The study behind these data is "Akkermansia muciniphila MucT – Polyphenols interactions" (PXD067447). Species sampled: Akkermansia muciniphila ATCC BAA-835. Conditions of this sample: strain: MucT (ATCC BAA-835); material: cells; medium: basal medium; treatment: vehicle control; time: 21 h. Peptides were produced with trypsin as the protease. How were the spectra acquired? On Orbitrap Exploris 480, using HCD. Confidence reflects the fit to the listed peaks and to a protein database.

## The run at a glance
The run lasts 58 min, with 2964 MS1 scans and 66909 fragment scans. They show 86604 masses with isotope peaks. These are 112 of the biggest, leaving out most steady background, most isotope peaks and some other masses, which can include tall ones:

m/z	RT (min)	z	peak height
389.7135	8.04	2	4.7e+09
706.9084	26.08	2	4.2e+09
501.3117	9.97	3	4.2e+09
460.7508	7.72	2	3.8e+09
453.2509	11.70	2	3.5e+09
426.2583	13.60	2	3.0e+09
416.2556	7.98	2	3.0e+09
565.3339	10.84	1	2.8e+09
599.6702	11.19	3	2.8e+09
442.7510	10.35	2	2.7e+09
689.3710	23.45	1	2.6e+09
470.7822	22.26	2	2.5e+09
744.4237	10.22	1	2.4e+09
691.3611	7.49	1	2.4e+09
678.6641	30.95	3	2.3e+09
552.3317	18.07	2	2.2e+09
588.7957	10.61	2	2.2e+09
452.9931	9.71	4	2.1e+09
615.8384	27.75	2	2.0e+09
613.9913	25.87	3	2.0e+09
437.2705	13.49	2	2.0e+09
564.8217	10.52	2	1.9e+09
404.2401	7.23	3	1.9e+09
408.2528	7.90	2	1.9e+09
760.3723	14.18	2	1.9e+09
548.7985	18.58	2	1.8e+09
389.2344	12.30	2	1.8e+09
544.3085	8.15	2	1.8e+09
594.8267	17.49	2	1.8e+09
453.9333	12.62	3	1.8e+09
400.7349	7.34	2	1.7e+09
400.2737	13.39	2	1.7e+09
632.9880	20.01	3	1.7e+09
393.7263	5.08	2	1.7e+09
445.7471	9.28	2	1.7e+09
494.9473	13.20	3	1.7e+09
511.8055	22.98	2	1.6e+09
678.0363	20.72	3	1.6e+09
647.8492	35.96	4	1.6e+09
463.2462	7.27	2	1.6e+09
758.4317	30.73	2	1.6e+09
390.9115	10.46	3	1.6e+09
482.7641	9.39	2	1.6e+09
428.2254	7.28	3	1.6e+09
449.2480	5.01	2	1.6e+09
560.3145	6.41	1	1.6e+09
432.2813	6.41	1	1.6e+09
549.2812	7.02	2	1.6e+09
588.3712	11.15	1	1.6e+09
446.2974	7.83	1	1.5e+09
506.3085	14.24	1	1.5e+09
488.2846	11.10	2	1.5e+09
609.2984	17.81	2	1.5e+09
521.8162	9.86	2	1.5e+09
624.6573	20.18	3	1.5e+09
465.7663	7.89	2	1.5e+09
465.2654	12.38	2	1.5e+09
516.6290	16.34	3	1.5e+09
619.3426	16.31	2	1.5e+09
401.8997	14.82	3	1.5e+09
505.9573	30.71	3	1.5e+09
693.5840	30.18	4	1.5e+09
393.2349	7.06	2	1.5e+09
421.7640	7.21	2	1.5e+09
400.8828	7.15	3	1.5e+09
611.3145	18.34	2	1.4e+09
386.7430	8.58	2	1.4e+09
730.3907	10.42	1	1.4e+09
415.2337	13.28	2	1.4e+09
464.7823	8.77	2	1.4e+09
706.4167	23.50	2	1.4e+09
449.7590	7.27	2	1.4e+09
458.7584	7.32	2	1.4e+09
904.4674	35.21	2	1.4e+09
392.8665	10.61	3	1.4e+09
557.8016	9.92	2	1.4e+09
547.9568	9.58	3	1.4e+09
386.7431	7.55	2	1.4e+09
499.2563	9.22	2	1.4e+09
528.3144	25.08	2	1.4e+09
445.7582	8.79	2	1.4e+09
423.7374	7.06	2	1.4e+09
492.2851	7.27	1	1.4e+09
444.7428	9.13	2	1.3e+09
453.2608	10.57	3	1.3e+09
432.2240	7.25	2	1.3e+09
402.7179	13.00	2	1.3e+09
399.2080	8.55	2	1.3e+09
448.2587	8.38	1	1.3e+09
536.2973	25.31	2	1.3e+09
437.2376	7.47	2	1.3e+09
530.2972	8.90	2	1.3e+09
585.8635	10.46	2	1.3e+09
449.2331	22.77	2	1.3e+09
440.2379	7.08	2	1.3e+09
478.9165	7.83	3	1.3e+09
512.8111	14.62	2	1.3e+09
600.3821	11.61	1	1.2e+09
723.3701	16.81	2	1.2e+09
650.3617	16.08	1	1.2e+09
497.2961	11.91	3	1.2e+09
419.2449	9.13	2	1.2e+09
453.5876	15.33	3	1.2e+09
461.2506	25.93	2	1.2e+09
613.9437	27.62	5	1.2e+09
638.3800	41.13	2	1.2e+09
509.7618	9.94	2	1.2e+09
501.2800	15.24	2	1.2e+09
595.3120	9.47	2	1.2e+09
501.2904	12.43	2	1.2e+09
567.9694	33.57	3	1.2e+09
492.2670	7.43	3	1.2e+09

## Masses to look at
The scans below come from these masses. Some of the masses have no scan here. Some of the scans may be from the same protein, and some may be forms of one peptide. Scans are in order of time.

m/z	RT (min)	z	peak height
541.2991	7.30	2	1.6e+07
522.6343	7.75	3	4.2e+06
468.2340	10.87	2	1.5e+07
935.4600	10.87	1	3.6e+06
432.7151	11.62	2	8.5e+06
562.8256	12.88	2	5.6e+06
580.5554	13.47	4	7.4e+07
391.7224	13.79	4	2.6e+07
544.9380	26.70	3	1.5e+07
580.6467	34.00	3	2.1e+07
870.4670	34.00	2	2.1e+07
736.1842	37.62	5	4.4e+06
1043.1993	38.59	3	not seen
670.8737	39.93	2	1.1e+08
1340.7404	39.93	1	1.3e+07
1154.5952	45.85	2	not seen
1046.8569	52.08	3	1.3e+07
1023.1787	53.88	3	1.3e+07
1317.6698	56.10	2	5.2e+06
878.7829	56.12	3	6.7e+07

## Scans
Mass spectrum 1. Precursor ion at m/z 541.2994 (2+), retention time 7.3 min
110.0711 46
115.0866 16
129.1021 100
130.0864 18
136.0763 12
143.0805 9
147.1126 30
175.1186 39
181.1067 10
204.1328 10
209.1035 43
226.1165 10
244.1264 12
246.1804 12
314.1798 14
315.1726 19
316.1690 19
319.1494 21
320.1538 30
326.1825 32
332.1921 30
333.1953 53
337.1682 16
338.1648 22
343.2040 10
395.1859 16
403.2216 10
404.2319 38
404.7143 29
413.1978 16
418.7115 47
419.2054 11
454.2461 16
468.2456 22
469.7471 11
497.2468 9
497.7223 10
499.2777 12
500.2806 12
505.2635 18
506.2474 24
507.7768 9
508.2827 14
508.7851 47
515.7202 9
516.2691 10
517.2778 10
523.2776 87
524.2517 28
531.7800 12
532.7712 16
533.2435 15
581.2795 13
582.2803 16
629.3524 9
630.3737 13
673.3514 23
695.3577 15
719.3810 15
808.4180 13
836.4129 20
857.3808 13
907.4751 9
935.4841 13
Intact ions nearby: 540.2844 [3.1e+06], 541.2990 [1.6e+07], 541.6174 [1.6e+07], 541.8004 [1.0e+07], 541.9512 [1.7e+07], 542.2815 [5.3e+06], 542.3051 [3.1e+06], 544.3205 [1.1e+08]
Candidates, best first:
#1 HLREHYVK (confidence 90%)
Explained peaks: 129.10 = y1-H2O | 418.71 = b6²⁺ | 110.07 = imm. H | 147.11 = y1 | 673.35 = b5 | 468.25 = b7²⁺ | 836.41 = b6 | 130.09 = y1-NH3 | 808.42 = a6 | 935.48 = b7 | 136.08 = imm. Y | 246.18 = y2

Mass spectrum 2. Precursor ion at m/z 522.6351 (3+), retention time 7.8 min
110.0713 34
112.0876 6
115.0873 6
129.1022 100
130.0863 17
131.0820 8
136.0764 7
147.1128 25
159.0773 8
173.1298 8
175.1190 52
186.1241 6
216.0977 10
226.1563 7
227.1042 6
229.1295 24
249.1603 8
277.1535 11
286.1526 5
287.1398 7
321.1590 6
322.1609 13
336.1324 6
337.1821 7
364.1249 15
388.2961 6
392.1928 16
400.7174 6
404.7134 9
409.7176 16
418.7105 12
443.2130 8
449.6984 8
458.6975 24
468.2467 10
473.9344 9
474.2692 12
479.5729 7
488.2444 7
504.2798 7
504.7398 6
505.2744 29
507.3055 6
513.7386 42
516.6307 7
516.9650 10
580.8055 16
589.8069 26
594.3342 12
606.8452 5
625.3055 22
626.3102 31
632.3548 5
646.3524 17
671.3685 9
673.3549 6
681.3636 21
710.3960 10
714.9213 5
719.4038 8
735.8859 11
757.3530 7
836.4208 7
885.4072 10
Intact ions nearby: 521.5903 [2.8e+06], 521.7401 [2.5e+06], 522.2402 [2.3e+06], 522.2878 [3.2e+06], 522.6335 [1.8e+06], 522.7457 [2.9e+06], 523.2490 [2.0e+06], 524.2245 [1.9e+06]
Against scan 1, this peptide measures about 484.30 Da heavier. Shared peaks include that scan's b5, b6, b6²⁺, b7²⁺ and y1.
Candidates, best first:
#1 HLREHYVKDLKK (confidence 99%)
Explained peaks: 129.10 = y1-H2O | 110.07 = imm. H | 589.81 = b9²⁺ | 147.11 = y1 | 130.09 = y1-NH3 | 646.35 = b10²⁺ | 580.81 = b9-H2O²⁺ | 418.71 = b6²⁺ | 710.40 = b11²⁺ | 468.25 = b7²⁺ | 516.97 = prec-NH3³⁺ | 337.18 = b5²⁺ | 516.63 = prec-H2O³⁺ | 136.08 = imm. Y | 836.42 = b6 | 112.09 = imm. R-NH3 | 673.35 = b5 | 388.30 = y3 | 714.92 = y11²⁺

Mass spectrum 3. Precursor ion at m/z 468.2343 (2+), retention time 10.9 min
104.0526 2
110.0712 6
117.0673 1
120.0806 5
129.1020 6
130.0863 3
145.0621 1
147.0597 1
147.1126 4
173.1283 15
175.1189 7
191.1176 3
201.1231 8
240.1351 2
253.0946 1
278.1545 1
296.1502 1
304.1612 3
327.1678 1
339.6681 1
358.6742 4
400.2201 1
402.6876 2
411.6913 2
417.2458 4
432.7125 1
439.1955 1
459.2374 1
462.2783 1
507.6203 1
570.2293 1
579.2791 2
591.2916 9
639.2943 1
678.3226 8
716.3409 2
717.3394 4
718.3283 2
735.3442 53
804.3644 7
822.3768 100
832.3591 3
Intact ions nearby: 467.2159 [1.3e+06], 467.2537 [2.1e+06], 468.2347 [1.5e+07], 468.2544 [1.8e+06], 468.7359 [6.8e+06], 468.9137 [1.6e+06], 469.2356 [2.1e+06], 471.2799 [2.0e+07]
Candidates, best first:
#1 ISGSC(+71.04)IER (confidence 90%)
Explained peaks: 822.38 = y7 | 735.34 = y6 | 173.13 = a2 | 591.29 = y4 | 201.12 = b2 | 678.32 = y5 | 804.36 = y7-H2O | 175.12 = y1 | 417.25 = y3 | 717.34 = y6-H2O | 304.16 = y2 | 402.69 = y7-H2O²⁺ | 240.14 = b3-H2O | 411.69 = y7²⁺ | 145.06 = internal SG | 327.17 = b4-H2O | 339.67 = y5²⁺ | 117.07 = internal SG-CO | 400.22 = y3-NH3 | 296.15 = y4²⁺

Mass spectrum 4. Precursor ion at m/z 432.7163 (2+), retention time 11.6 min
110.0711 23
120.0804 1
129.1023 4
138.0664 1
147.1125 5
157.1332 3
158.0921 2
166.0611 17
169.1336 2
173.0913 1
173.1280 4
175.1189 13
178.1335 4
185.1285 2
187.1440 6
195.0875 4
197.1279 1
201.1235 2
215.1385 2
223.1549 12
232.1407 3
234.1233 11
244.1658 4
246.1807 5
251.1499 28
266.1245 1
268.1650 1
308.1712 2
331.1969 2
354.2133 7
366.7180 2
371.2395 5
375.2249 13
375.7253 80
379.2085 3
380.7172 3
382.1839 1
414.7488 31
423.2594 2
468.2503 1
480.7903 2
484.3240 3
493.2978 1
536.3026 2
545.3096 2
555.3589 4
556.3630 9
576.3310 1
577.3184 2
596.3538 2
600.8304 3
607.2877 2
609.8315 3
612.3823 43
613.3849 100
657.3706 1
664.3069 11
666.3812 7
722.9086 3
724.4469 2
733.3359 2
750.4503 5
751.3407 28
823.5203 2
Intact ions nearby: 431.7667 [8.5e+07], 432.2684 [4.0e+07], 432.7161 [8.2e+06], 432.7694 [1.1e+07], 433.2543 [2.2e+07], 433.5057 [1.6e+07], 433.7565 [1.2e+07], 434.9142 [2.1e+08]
Against scan 3, the neutral mass is about 71.04 Da lighter. Recurring here: that scan's b2 and y1. Moved by the same mass: scan 3's y5 to 607.29, y6 to 664.31, y7 to 751.34.
Candidates, best first:
#1 ISGSCIER (confidence 90%)
Explained peaks: 751.34 = y7 | 175.12 = y1 | 664.31 = y6 | 173.13 = a2 | 201.12 = b2 | 733.34 = y7-H2O | 607.29 = y5 | 158.09 = y1-NH3
Probably co-isolated: LHGALPVR (2+, m/z 431.77): 251.15 = b2 | 308.17 = b3 | 371.24 = y3 | 379.21 = b4 | 484.32 = y4 | 555.36 = y5 | 612.38 = y6

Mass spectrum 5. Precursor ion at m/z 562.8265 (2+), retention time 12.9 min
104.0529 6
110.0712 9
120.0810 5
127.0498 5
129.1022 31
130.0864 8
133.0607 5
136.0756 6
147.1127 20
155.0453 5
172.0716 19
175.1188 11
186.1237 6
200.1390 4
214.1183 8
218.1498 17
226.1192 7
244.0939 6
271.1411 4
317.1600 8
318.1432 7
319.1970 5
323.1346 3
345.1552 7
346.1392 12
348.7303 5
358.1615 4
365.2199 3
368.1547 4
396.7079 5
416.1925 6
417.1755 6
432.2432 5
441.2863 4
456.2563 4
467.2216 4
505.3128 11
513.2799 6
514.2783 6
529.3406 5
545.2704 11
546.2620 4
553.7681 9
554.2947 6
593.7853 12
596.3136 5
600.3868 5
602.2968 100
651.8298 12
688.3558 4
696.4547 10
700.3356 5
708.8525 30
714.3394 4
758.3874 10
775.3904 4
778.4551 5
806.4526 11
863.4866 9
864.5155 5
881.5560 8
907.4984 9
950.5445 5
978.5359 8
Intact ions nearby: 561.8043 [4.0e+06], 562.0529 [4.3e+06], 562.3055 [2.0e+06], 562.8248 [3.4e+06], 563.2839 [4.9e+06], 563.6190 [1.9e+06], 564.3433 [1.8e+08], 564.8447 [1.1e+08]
Candidates, best first:
#1 DQPRVPITAK (confidence 99%)
Explained peaks: 129.10 = y1-H2O | 147.11 = y1 | 218.15 = y2 | 505.31 = y9²⁺ | 806.45 = b7 | 907.50 = b8 | 130.09 = y1-NH3 | 978.54 = b9 | 881.56 = y8 | 244.09 = b2 | 596.31 = b5 | 319.20 = y3 | 778.46 = a7 | 950.54 = a9 | 441.29 = y8²⁺ | 200.14 = y2-H2O | 323.13 = b3-H2O

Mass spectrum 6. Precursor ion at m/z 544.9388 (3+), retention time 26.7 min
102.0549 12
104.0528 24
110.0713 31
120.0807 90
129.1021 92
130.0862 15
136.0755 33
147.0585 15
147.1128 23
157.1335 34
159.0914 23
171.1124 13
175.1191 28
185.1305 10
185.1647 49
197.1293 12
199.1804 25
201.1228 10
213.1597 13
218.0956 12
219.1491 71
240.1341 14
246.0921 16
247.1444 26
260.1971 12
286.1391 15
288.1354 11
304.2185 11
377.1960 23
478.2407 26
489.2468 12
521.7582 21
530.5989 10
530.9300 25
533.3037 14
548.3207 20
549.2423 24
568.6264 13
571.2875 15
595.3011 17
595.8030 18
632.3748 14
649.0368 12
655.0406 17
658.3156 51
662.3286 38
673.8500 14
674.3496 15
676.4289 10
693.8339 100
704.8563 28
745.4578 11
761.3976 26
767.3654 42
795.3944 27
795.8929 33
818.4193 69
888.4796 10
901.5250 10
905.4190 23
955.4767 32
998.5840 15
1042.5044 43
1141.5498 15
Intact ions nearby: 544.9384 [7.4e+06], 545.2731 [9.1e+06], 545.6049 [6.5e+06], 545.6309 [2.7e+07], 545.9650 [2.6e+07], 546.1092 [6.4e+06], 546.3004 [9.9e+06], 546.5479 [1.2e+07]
Candidates, best first:
#1 VFAC(+71.04)VSHGVLGDMAR (confidence 75%)
#2 something unlisted (confidence 25%)
Explained peaks: 693.83 = y13²⁺ | 120.08 = imm. F | 219.15 = a2 | 818.42 = y8 | 658.32 = y12²⁺ | 185.16 = internal VL-CO | 1042.50 = y10 | 767.37 = y14²⁺ | 662.33 = y6 | 955.48 = y9 | 110.07 = imm. H | 175.12 = y1 | 761.40 = y7 | 478.24 = y9²⁺ | 247.14 = b2 | 104.05 = imm. M | 549.24 = y5 | 377.20 = y3 | 521.76 = y10²⁺ | 246.09 = internal AC(+71.04) | 286.14 = internal LGD | 213.16 = internal VL | 171.11 = internal LG | 218.10 = internal AC(+71.04)-CO

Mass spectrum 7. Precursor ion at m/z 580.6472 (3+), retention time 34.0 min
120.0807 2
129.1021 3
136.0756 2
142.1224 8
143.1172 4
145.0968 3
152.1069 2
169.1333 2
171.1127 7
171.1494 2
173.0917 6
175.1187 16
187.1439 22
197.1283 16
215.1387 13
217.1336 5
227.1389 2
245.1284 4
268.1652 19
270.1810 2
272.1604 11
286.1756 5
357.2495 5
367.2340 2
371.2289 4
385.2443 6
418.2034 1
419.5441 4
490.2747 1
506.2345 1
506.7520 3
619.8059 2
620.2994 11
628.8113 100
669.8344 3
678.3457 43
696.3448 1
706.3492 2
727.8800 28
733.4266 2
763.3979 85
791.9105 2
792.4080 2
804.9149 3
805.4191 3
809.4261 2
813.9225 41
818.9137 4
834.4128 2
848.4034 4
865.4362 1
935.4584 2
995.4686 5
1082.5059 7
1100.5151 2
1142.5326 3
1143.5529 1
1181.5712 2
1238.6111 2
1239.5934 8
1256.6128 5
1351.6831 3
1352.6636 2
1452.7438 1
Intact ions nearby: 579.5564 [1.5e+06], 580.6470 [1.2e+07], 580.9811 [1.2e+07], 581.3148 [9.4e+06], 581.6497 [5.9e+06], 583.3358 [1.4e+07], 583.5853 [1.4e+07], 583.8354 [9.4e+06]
Candidates, best first:
#1 ITAVVPFFGYARQDR (confidence 99%)
Explained peaks: 628.81 = y10²⁺ | 763.40 = y13²⁺ | 678.35 = y11²⁺ | 813.92 = y14²⁺ | 727.88 = y12²⁺ | 187.14 = a2 | 268.17 = b3-H2O | 197.13 = b2-H2O | 175.12 = y1 | 215.14 = b2 | 272.16 = internal TAV | 620.30 = y10-NH3²⁺ | 1239.59 = y10-NH3 | 171.11 = internal AV | 173.09 = internal TA | 385.24 = b4 | 357.25 = a4 | 995.47 = y8-NH3 | 286.18 = b3 | 1256.61 = y10 | 217.13 = internal PF-CO | 848.40 = y7-NH3 | 143.12 = internal AV-CO | 245.13 = internal PF | 371.23 = internal TAVV | 669.83 = y11-NH3²⁺ | 506.75 = y8²⁺ | 805.42 = y14-H2O²⁺ M+1 | 145.10 = internal TA-CO | 1142.53 = y9-NH3 | 804.91 = y14-H2O²⁺ | 1238.61 = y10-H2O | 120.08 = imm. F | 270.18 = internal AVV | 136.08 = imm. Y | 619.81 = y10-H2O²⁺ | 367.23 = b4-H2O | 418.20 = y3

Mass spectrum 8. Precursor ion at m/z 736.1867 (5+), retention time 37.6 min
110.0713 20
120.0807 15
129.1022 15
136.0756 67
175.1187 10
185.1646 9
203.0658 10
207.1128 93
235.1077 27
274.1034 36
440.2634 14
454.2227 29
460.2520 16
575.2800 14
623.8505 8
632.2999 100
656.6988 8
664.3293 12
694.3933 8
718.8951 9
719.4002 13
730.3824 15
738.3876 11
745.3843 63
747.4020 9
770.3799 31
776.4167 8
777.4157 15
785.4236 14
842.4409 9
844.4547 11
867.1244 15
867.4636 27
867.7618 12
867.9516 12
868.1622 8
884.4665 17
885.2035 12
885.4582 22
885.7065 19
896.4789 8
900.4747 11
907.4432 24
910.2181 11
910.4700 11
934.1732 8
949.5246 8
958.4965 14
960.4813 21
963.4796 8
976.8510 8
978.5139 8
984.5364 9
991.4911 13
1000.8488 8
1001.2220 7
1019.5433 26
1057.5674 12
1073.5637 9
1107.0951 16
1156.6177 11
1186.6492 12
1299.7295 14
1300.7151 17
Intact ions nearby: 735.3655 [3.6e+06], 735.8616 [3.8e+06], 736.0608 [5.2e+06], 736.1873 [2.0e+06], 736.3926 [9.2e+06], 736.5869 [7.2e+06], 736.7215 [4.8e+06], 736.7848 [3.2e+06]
Candidates, best first:
#1 AYSDALGAELAIVAKHRVNATHVEAMNVIGDVEGR (confidence 90%)
Explained peaks: 632.30 = y6 | 207.11 = a2 | 136.08 = imm. Y | 745.38 = y7 | 274.10 = internal SDA | 235.11 = b2 | 1019.54 = y29³⁺ | 110.07 = imm. H | 460.25 = y4 | 958.50 = y9 | 575.28 = y5 | 844.45 = y8 | 203.07 = internal SD | 175.12 = y1 | 976.85 = y27³⁺

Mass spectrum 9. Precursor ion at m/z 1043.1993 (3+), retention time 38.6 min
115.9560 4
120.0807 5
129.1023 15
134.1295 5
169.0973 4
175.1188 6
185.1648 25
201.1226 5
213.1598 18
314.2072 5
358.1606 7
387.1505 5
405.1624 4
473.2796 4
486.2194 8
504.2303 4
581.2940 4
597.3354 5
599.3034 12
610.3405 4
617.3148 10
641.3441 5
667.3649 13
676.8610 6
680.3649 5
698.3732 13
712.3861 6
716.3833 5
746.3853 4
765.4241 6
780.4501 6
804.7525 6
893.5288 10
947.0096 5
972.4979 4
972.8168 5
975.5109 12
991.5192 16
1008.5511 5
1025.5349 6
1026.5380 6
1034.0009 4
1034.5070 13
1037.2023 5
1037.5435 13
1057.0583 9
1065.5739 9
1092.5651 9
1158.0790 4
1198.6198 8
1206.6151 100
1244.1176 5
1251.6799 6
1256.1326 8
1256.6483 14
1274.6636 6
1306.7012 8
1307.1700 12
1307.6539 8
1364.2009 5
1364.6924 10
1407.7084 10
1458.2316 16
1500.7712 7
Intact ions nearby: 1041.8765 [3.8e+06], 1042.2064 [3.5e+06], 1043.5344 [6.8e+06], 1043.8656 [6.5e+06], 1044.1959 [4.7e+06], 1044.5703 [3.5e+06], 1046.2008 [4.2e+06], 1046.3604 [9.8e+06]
Candidates, best first:
#1 VLTSDTVPMAYGPKVDCVSVGDLLGHAVQR (confidence 99%)
Explained peaks: 1206.62 = y23²⁺ | 185.16 = a2 | 213.16 = b2 | 1458.23 = y28²⁺ | 991.52 = y9-NH3 | 698.37 = b7-H2O | 667.36 = y6 | 1037.54 = prec-NH3³⁺ | 599.30 = b6-H2O | 975.51 = y19²⁺ | 893.53 = y8 | 1364.69 = y26²⁺ M+1 | 1407.71 = y27²⁺ | 617.31 = b6 | 1065.57 = y10 | 1057.06 = y20²⁺ | 1092.57 = y21²⁺ | 1256.13 = y24²⁺ | 175.12 = y1 | 780.45 = y7 | 1251.68 = y12 | 1037.20 = prec-H2O³⁺ | 947.01 = y18²⁺ | 314.21 = b3 | 716.38 = b7 | 1364.20 = y26²⁺ | 201.12 = internal TV | 1008.55 = y9 | 1158.08 = y22²⁺ | 405.16 = internal TSDT | 610.34 = y5 | 473.28 = y4

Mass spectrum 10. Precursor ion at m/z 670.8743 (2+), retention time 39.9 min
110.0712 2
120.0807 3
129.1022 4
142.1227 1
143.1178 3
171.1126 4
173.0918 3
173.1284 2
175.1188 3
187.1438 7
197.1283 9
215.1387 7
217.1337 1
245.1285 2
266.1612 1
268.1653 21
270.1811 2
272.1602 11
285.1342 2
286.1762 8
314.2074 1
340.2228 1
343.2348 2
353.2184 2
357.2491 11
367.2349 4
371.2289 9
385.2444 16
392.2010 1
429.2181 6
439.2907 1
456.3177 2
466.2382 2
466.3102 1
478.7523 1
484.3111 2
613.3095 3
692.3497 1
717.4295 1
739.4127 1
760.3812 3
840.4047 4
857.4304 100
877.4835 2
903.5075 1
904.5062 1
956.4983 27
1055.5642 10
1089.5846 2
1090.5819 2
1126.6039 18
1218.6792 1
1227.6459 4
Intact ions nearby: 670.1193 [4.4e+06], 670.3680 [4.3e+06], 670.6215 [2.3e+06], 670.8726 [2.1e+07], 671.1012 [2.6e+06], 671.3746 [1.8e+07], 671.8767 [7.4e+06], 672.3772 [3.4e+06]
Compared with scan 7, this peptide measures about 399.19 Da lighter. Recurring here: scan 7's b2, b3, b4 and y1. Shifted by that mass, divided by the ion's charge: that scan's y10 to 857.43 (y7 here), y10²⁺ to 429.22 (y7²⁺ here), y11²⁺ to 478.75 (y8²⁺ here).
Candidates, best first:
#1 ITAVVPFFGYAR (confidence 99%)
Explained peaks: 857.43 = y7 | 956.50 = y8 | 268.17 = b3-H2O | 1126.60 = y10 | 385.24 = b4 | 357.25 = a4 | 272.16 = internal TAV | 1055.56 = y9 | 197.13 = b2-H2O | 371.23 = internal TAVV | 286.18 = b3 | 215.14 = b2 | 187.14 = a2 | 429.22 = y7²⁺ | 840.40 = y7-NH3 | 171.11 = internal AV | 1227.65 = y11 | 367.23 = b4-H2O | 613.31 = y5 | 760.38 = y6 | 173.09 = internal TA | 175.12 = y1 | 143.12 = internal AV-CO | 120.08 = imm. F | 270.18 = internal AVV | 466.24 = y4 | 456.32 = a5 | 484.31 = b5 | 245.13 = internal PF | 217.13 = internal PF-CO | 478.75 = y8²⁺

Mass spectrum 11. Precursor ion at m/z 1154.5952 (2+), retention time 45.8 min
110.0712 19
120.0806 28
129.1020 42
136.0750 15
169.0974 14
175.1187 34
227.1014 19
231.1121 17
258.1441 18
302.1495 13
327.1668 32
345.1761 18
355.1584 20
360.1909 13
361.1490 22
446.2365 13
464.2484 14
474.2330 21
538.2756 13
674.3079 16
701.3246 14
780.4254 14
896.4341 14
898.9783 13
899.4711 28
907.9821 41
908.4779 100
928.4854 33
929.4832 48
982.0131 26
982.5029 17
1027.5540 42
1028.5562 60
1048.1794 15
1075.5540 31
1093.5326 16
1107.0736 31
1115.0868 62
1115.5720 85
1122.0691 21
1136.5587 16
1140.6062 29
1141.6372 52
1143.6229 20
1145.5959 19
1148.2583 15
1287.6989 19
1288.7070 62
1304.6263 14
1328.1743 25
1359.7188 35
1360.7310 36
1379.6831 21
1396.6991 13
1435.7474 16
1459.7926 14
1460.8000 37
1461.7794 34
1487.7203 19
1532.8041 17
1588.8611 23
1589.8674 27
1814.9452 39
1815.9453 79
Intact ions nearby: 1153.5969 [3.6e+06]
Candidates, best first:
#1 IAGSCIERVLTSDTVPMAYGPK (confidence 60%)
#2 something unlisted (confidence 40%)
Explained peaks: 929.48 = b9 | 129.10 = y1-H2O | 1379.68 = y13 | 1143.62 = b11 | 136.08 = imm. Y | 464.25 = y4 | 446.24 = y4-H2O

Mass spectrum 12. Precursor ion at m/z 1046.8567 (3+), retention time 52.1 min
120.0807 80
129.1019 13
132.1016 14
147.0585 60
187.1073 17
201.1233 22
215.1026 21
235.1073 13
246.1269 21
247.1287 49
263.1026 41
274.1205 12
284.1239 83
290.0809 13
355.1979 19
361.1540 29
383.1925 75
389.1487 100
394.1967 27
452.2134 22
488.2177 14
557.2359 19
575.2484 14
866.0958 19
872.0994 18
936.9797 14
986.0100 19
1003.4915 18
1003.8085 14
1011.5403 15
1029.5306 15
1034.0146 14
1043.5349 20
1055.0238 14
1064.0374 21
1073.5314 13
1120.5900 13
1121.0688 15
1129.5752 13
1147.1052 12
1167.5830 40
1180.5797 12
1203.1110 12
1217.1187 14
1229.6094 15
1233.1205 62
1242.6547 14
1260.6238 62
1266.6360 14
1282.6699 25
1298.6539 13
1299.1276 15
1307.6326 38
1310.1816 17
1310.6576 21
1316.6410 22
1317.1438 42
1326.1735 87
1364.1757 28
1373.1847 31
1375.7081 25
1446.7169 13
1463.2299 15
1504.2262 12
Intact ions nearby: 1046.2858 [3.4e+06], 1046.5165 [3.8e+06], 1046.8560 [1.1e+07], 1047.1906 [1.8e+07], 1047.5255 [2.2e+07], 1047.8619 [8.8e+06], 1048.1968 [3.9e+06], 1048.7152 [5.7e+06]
Candidates, best first:
#1 VDC(+71.04)VSVGDLLGHAVQRIHDGESVSSLFDI (confidence 90%)
Explained peaks: 389.15 = b3 | 1326.17 = y25²⁺ | 120.08 = imm. F | 1233.12 = y23²⁺ | 247.13 = y2 | 1317.14 = b25²⁺ M+1 | 263.10 = internal FD | 1307.63 = b25-H2O²⁺ | 1373.18 = b26²⁺ | 361.15 = a3 | 1364.18 = b26-H2O²⁺ | 394.20 = y3 | 1375.71 = y26²⁺ | 1316.64 = b25²⁺ | 201.12 = internal SL | 246.13 = internal C(+71.04)V-CO | 215.10 = b2 | 1043.53 = b19²⁺ | 986.01 = b18²⁺ | 557.24 = b5-H2O | 187.11 = a2 | 1229.61 = b23²⁺ | 488.22 = b4 | 575.25 = b5 | 936.98 = y17²⁺ | 1034.01 = y19²⁺ | 132.10 = y1 | 1446.72 = b27²⁺ | 235.11 = internal FD-CO | 290.08 = internal DC(+71.04) | 274.12 = internal C(+71.04)V | 1504.23 = b28²⁺ | 1147.11 = y21²⁺

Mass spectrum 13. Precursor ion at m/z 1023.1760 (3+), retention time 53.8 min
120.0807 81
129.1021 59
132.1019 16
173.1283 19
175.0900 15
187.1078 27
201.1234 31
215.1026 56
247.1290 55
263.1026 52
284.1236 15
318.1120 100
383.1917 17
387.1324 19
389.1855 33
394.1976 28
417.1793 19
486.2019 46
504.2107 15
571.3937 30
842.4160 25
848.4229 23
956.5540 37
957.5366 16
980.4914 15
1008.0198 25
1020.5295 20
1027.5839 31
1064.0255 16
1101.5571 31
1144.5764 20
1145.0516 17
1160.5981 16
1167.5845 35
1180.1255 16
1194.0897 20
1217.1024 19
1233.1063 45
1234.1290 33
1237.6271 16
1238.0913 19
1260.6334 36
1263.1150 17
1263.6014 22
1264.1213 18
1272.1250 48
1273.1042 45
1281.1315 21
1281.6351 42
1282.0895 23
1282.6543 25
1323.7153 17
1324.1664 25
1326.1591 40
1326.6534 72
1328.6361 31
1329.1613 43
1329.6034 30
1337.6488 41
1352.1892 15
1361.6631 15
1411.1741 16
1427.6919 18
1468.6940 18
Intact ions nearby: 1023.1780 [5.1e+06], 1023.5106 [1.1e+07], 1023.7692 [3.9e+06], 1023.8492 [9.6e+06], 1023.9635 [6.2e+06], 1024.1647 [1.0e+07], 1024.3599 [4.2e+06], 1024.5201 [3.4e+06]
Compared with scan 12, this peptide measures about 71.04 Da lighter. Recurring here: scan 12's b2, y1, y2, y3, y23²⁺ and y25²⁺. Moved by the same mass, divided by the ion's charge: scan 12's b3 to 318.11, b4 to 417.18, b5 to 504.21, b19²⁺ to 1008.02, b23²⁺ to 1194.09.
Candidates, best first:
#1 VDCVSVGDLLGHAVQRIHDGESVSSLFDI (confidence 90%)
Explained peaks: 318.11 = b3 | 120.08 = imm. F | 1326.65 = y25²⁺ M+1 | 215.10 = b2 | 247.13 = y2 | 263.10 = internal FD | 1272.13 = b25-H2O²⁺ | 486.20 = b5-H2O | 1233.11 = y23²⁺ | 1329.16 = b26-NH3²⁺ | 1281.64 = b25²⁺ M+1 | 1337.65 = b26²⁺ | 1326.16 = y25²⁺ | 389.19 = a4 | 201.12 = internal SL | 1328.64 = b26-H2O²⁺ | 394.20 = y3 | 187.11 = a2 | 1282.65 = y24²⁺ | 1008.02 = b19²⁺ | 1281.13 = b25²⁺ | 1194.09 = b23²⁺ | 1144.58 = b22²⁺ | 173.13 = internal SL-CO | 417.18 = b4 | 1468.69 = b28²⁺ | 132.10 = y1 | 1411.17 = b27²⁺ | 1237.63 = b24²⁺ | 504.21 = b5

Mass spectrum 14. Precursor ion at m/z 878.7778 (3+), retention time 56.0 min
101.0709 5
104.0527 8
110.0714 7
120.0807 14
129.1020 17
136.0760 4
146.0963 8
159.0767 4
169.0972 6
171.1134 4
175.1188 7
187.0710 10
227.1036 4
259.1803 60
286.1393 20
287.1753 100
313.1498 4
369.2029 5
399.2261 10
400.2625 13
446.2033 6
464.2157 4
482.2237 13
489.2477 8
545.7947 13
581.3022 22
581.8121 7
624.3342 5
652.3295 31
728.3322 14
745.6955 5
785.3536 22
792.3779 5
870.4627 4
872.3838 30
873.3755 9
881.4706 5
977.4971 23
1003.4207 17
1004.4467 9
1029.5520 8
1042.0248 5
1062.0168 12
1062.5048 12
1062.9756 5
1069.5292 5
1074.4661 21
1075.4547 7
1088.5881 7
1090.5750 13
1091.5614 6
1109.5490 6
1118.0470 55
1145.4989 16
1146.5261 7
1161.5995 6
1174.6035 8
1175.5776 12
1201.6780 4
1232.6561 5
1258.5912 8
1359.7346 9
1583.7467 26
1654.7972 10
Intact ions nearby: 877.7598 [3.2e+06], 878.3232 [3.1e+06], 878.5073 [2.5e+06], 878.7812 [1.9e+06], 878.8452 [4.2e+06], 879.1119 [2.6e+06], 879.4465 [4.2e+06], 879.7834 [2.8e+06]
Candidates, best first:
#1 DAVLIDDMTETAGTLCAAANILKER (confidence 90%)
Explained peaks: 286.14 = b3 | 1062.02 = y20²⁺ | 399.23 = b4 | 187.07 = b2 | 1359.73 = y13 | 104.05 = imm. M | 175.12 = y1 | 1088.59 = y10 | 1109.55 = y21-H2O²⁺ | 881.47 = y17²⁺ | 159.08 = a2 | 1201.68 = y11

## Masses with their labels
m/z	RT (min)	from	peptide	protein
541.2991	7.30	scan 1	HLREHYVK	prs
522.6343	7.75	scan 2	HLREHYVKDLKK	prs
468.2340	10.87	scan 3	ISGSC(+71.04)IER	prs
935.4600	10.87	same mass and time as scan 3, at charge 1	ISGSC(+71.04)IER	prs
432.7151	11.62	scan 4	ISGSCIER	prs
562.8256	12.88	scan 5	DQPRVPITAK	prs
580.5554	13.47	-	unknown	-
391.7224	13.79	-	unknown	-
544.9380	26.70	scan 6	VFAC(+71.04)VSHGVLGDMAR (uncertain)	prs, if the peptide is right
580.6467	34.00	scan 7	ITAVVPFFGYARQDR	prs
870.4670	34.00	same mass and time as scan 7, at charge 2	ITAVVPFFGYARQDR	prs
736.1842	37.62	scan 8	AYSDALGAELAIVAKHRVNATHVEAMNVIGDVEGR	prs
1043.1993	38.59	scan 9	VLTSDTVPMAYGPKVDCVSVGDLLGHAVQR	prs
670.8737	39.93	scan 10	ITAVVPFFGYAR	prs
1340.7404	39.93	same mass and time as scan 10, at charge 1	ITAVVPFFGYAR	prs
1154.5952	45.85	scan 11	IAGSCIERVLTSDTVPMAYGPK (uncertain)	a variant or close relative of prs, if the peptide is right
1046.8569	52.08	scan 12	VDC(+71.04)VSVGDLLGHAVQRIHDGESVSSLFDI	prs
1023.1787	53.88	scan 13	VDCVSVGDLLGHAVQRIHDGESVSSLFDI	prs
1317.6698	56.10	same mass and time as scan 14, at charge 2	DAVLIDDMTETAGTLCAAANILKER	prs
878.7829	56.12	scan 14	DAVLIDDMTETAGTLCAAANILKER	prs

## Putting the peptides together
- Scans 1, 2, 3, 4, 5, 7, 8, 9, 10, 12, 13 and 14: 10 peptides of Ribose-phosphate pyrophosphokinase (prs, B2UL20). These scans cover residues 82-96, 98-107, 151-162, 178-237 and 259-309 of its 309 residues. Scans 6 and 11 may belong here too.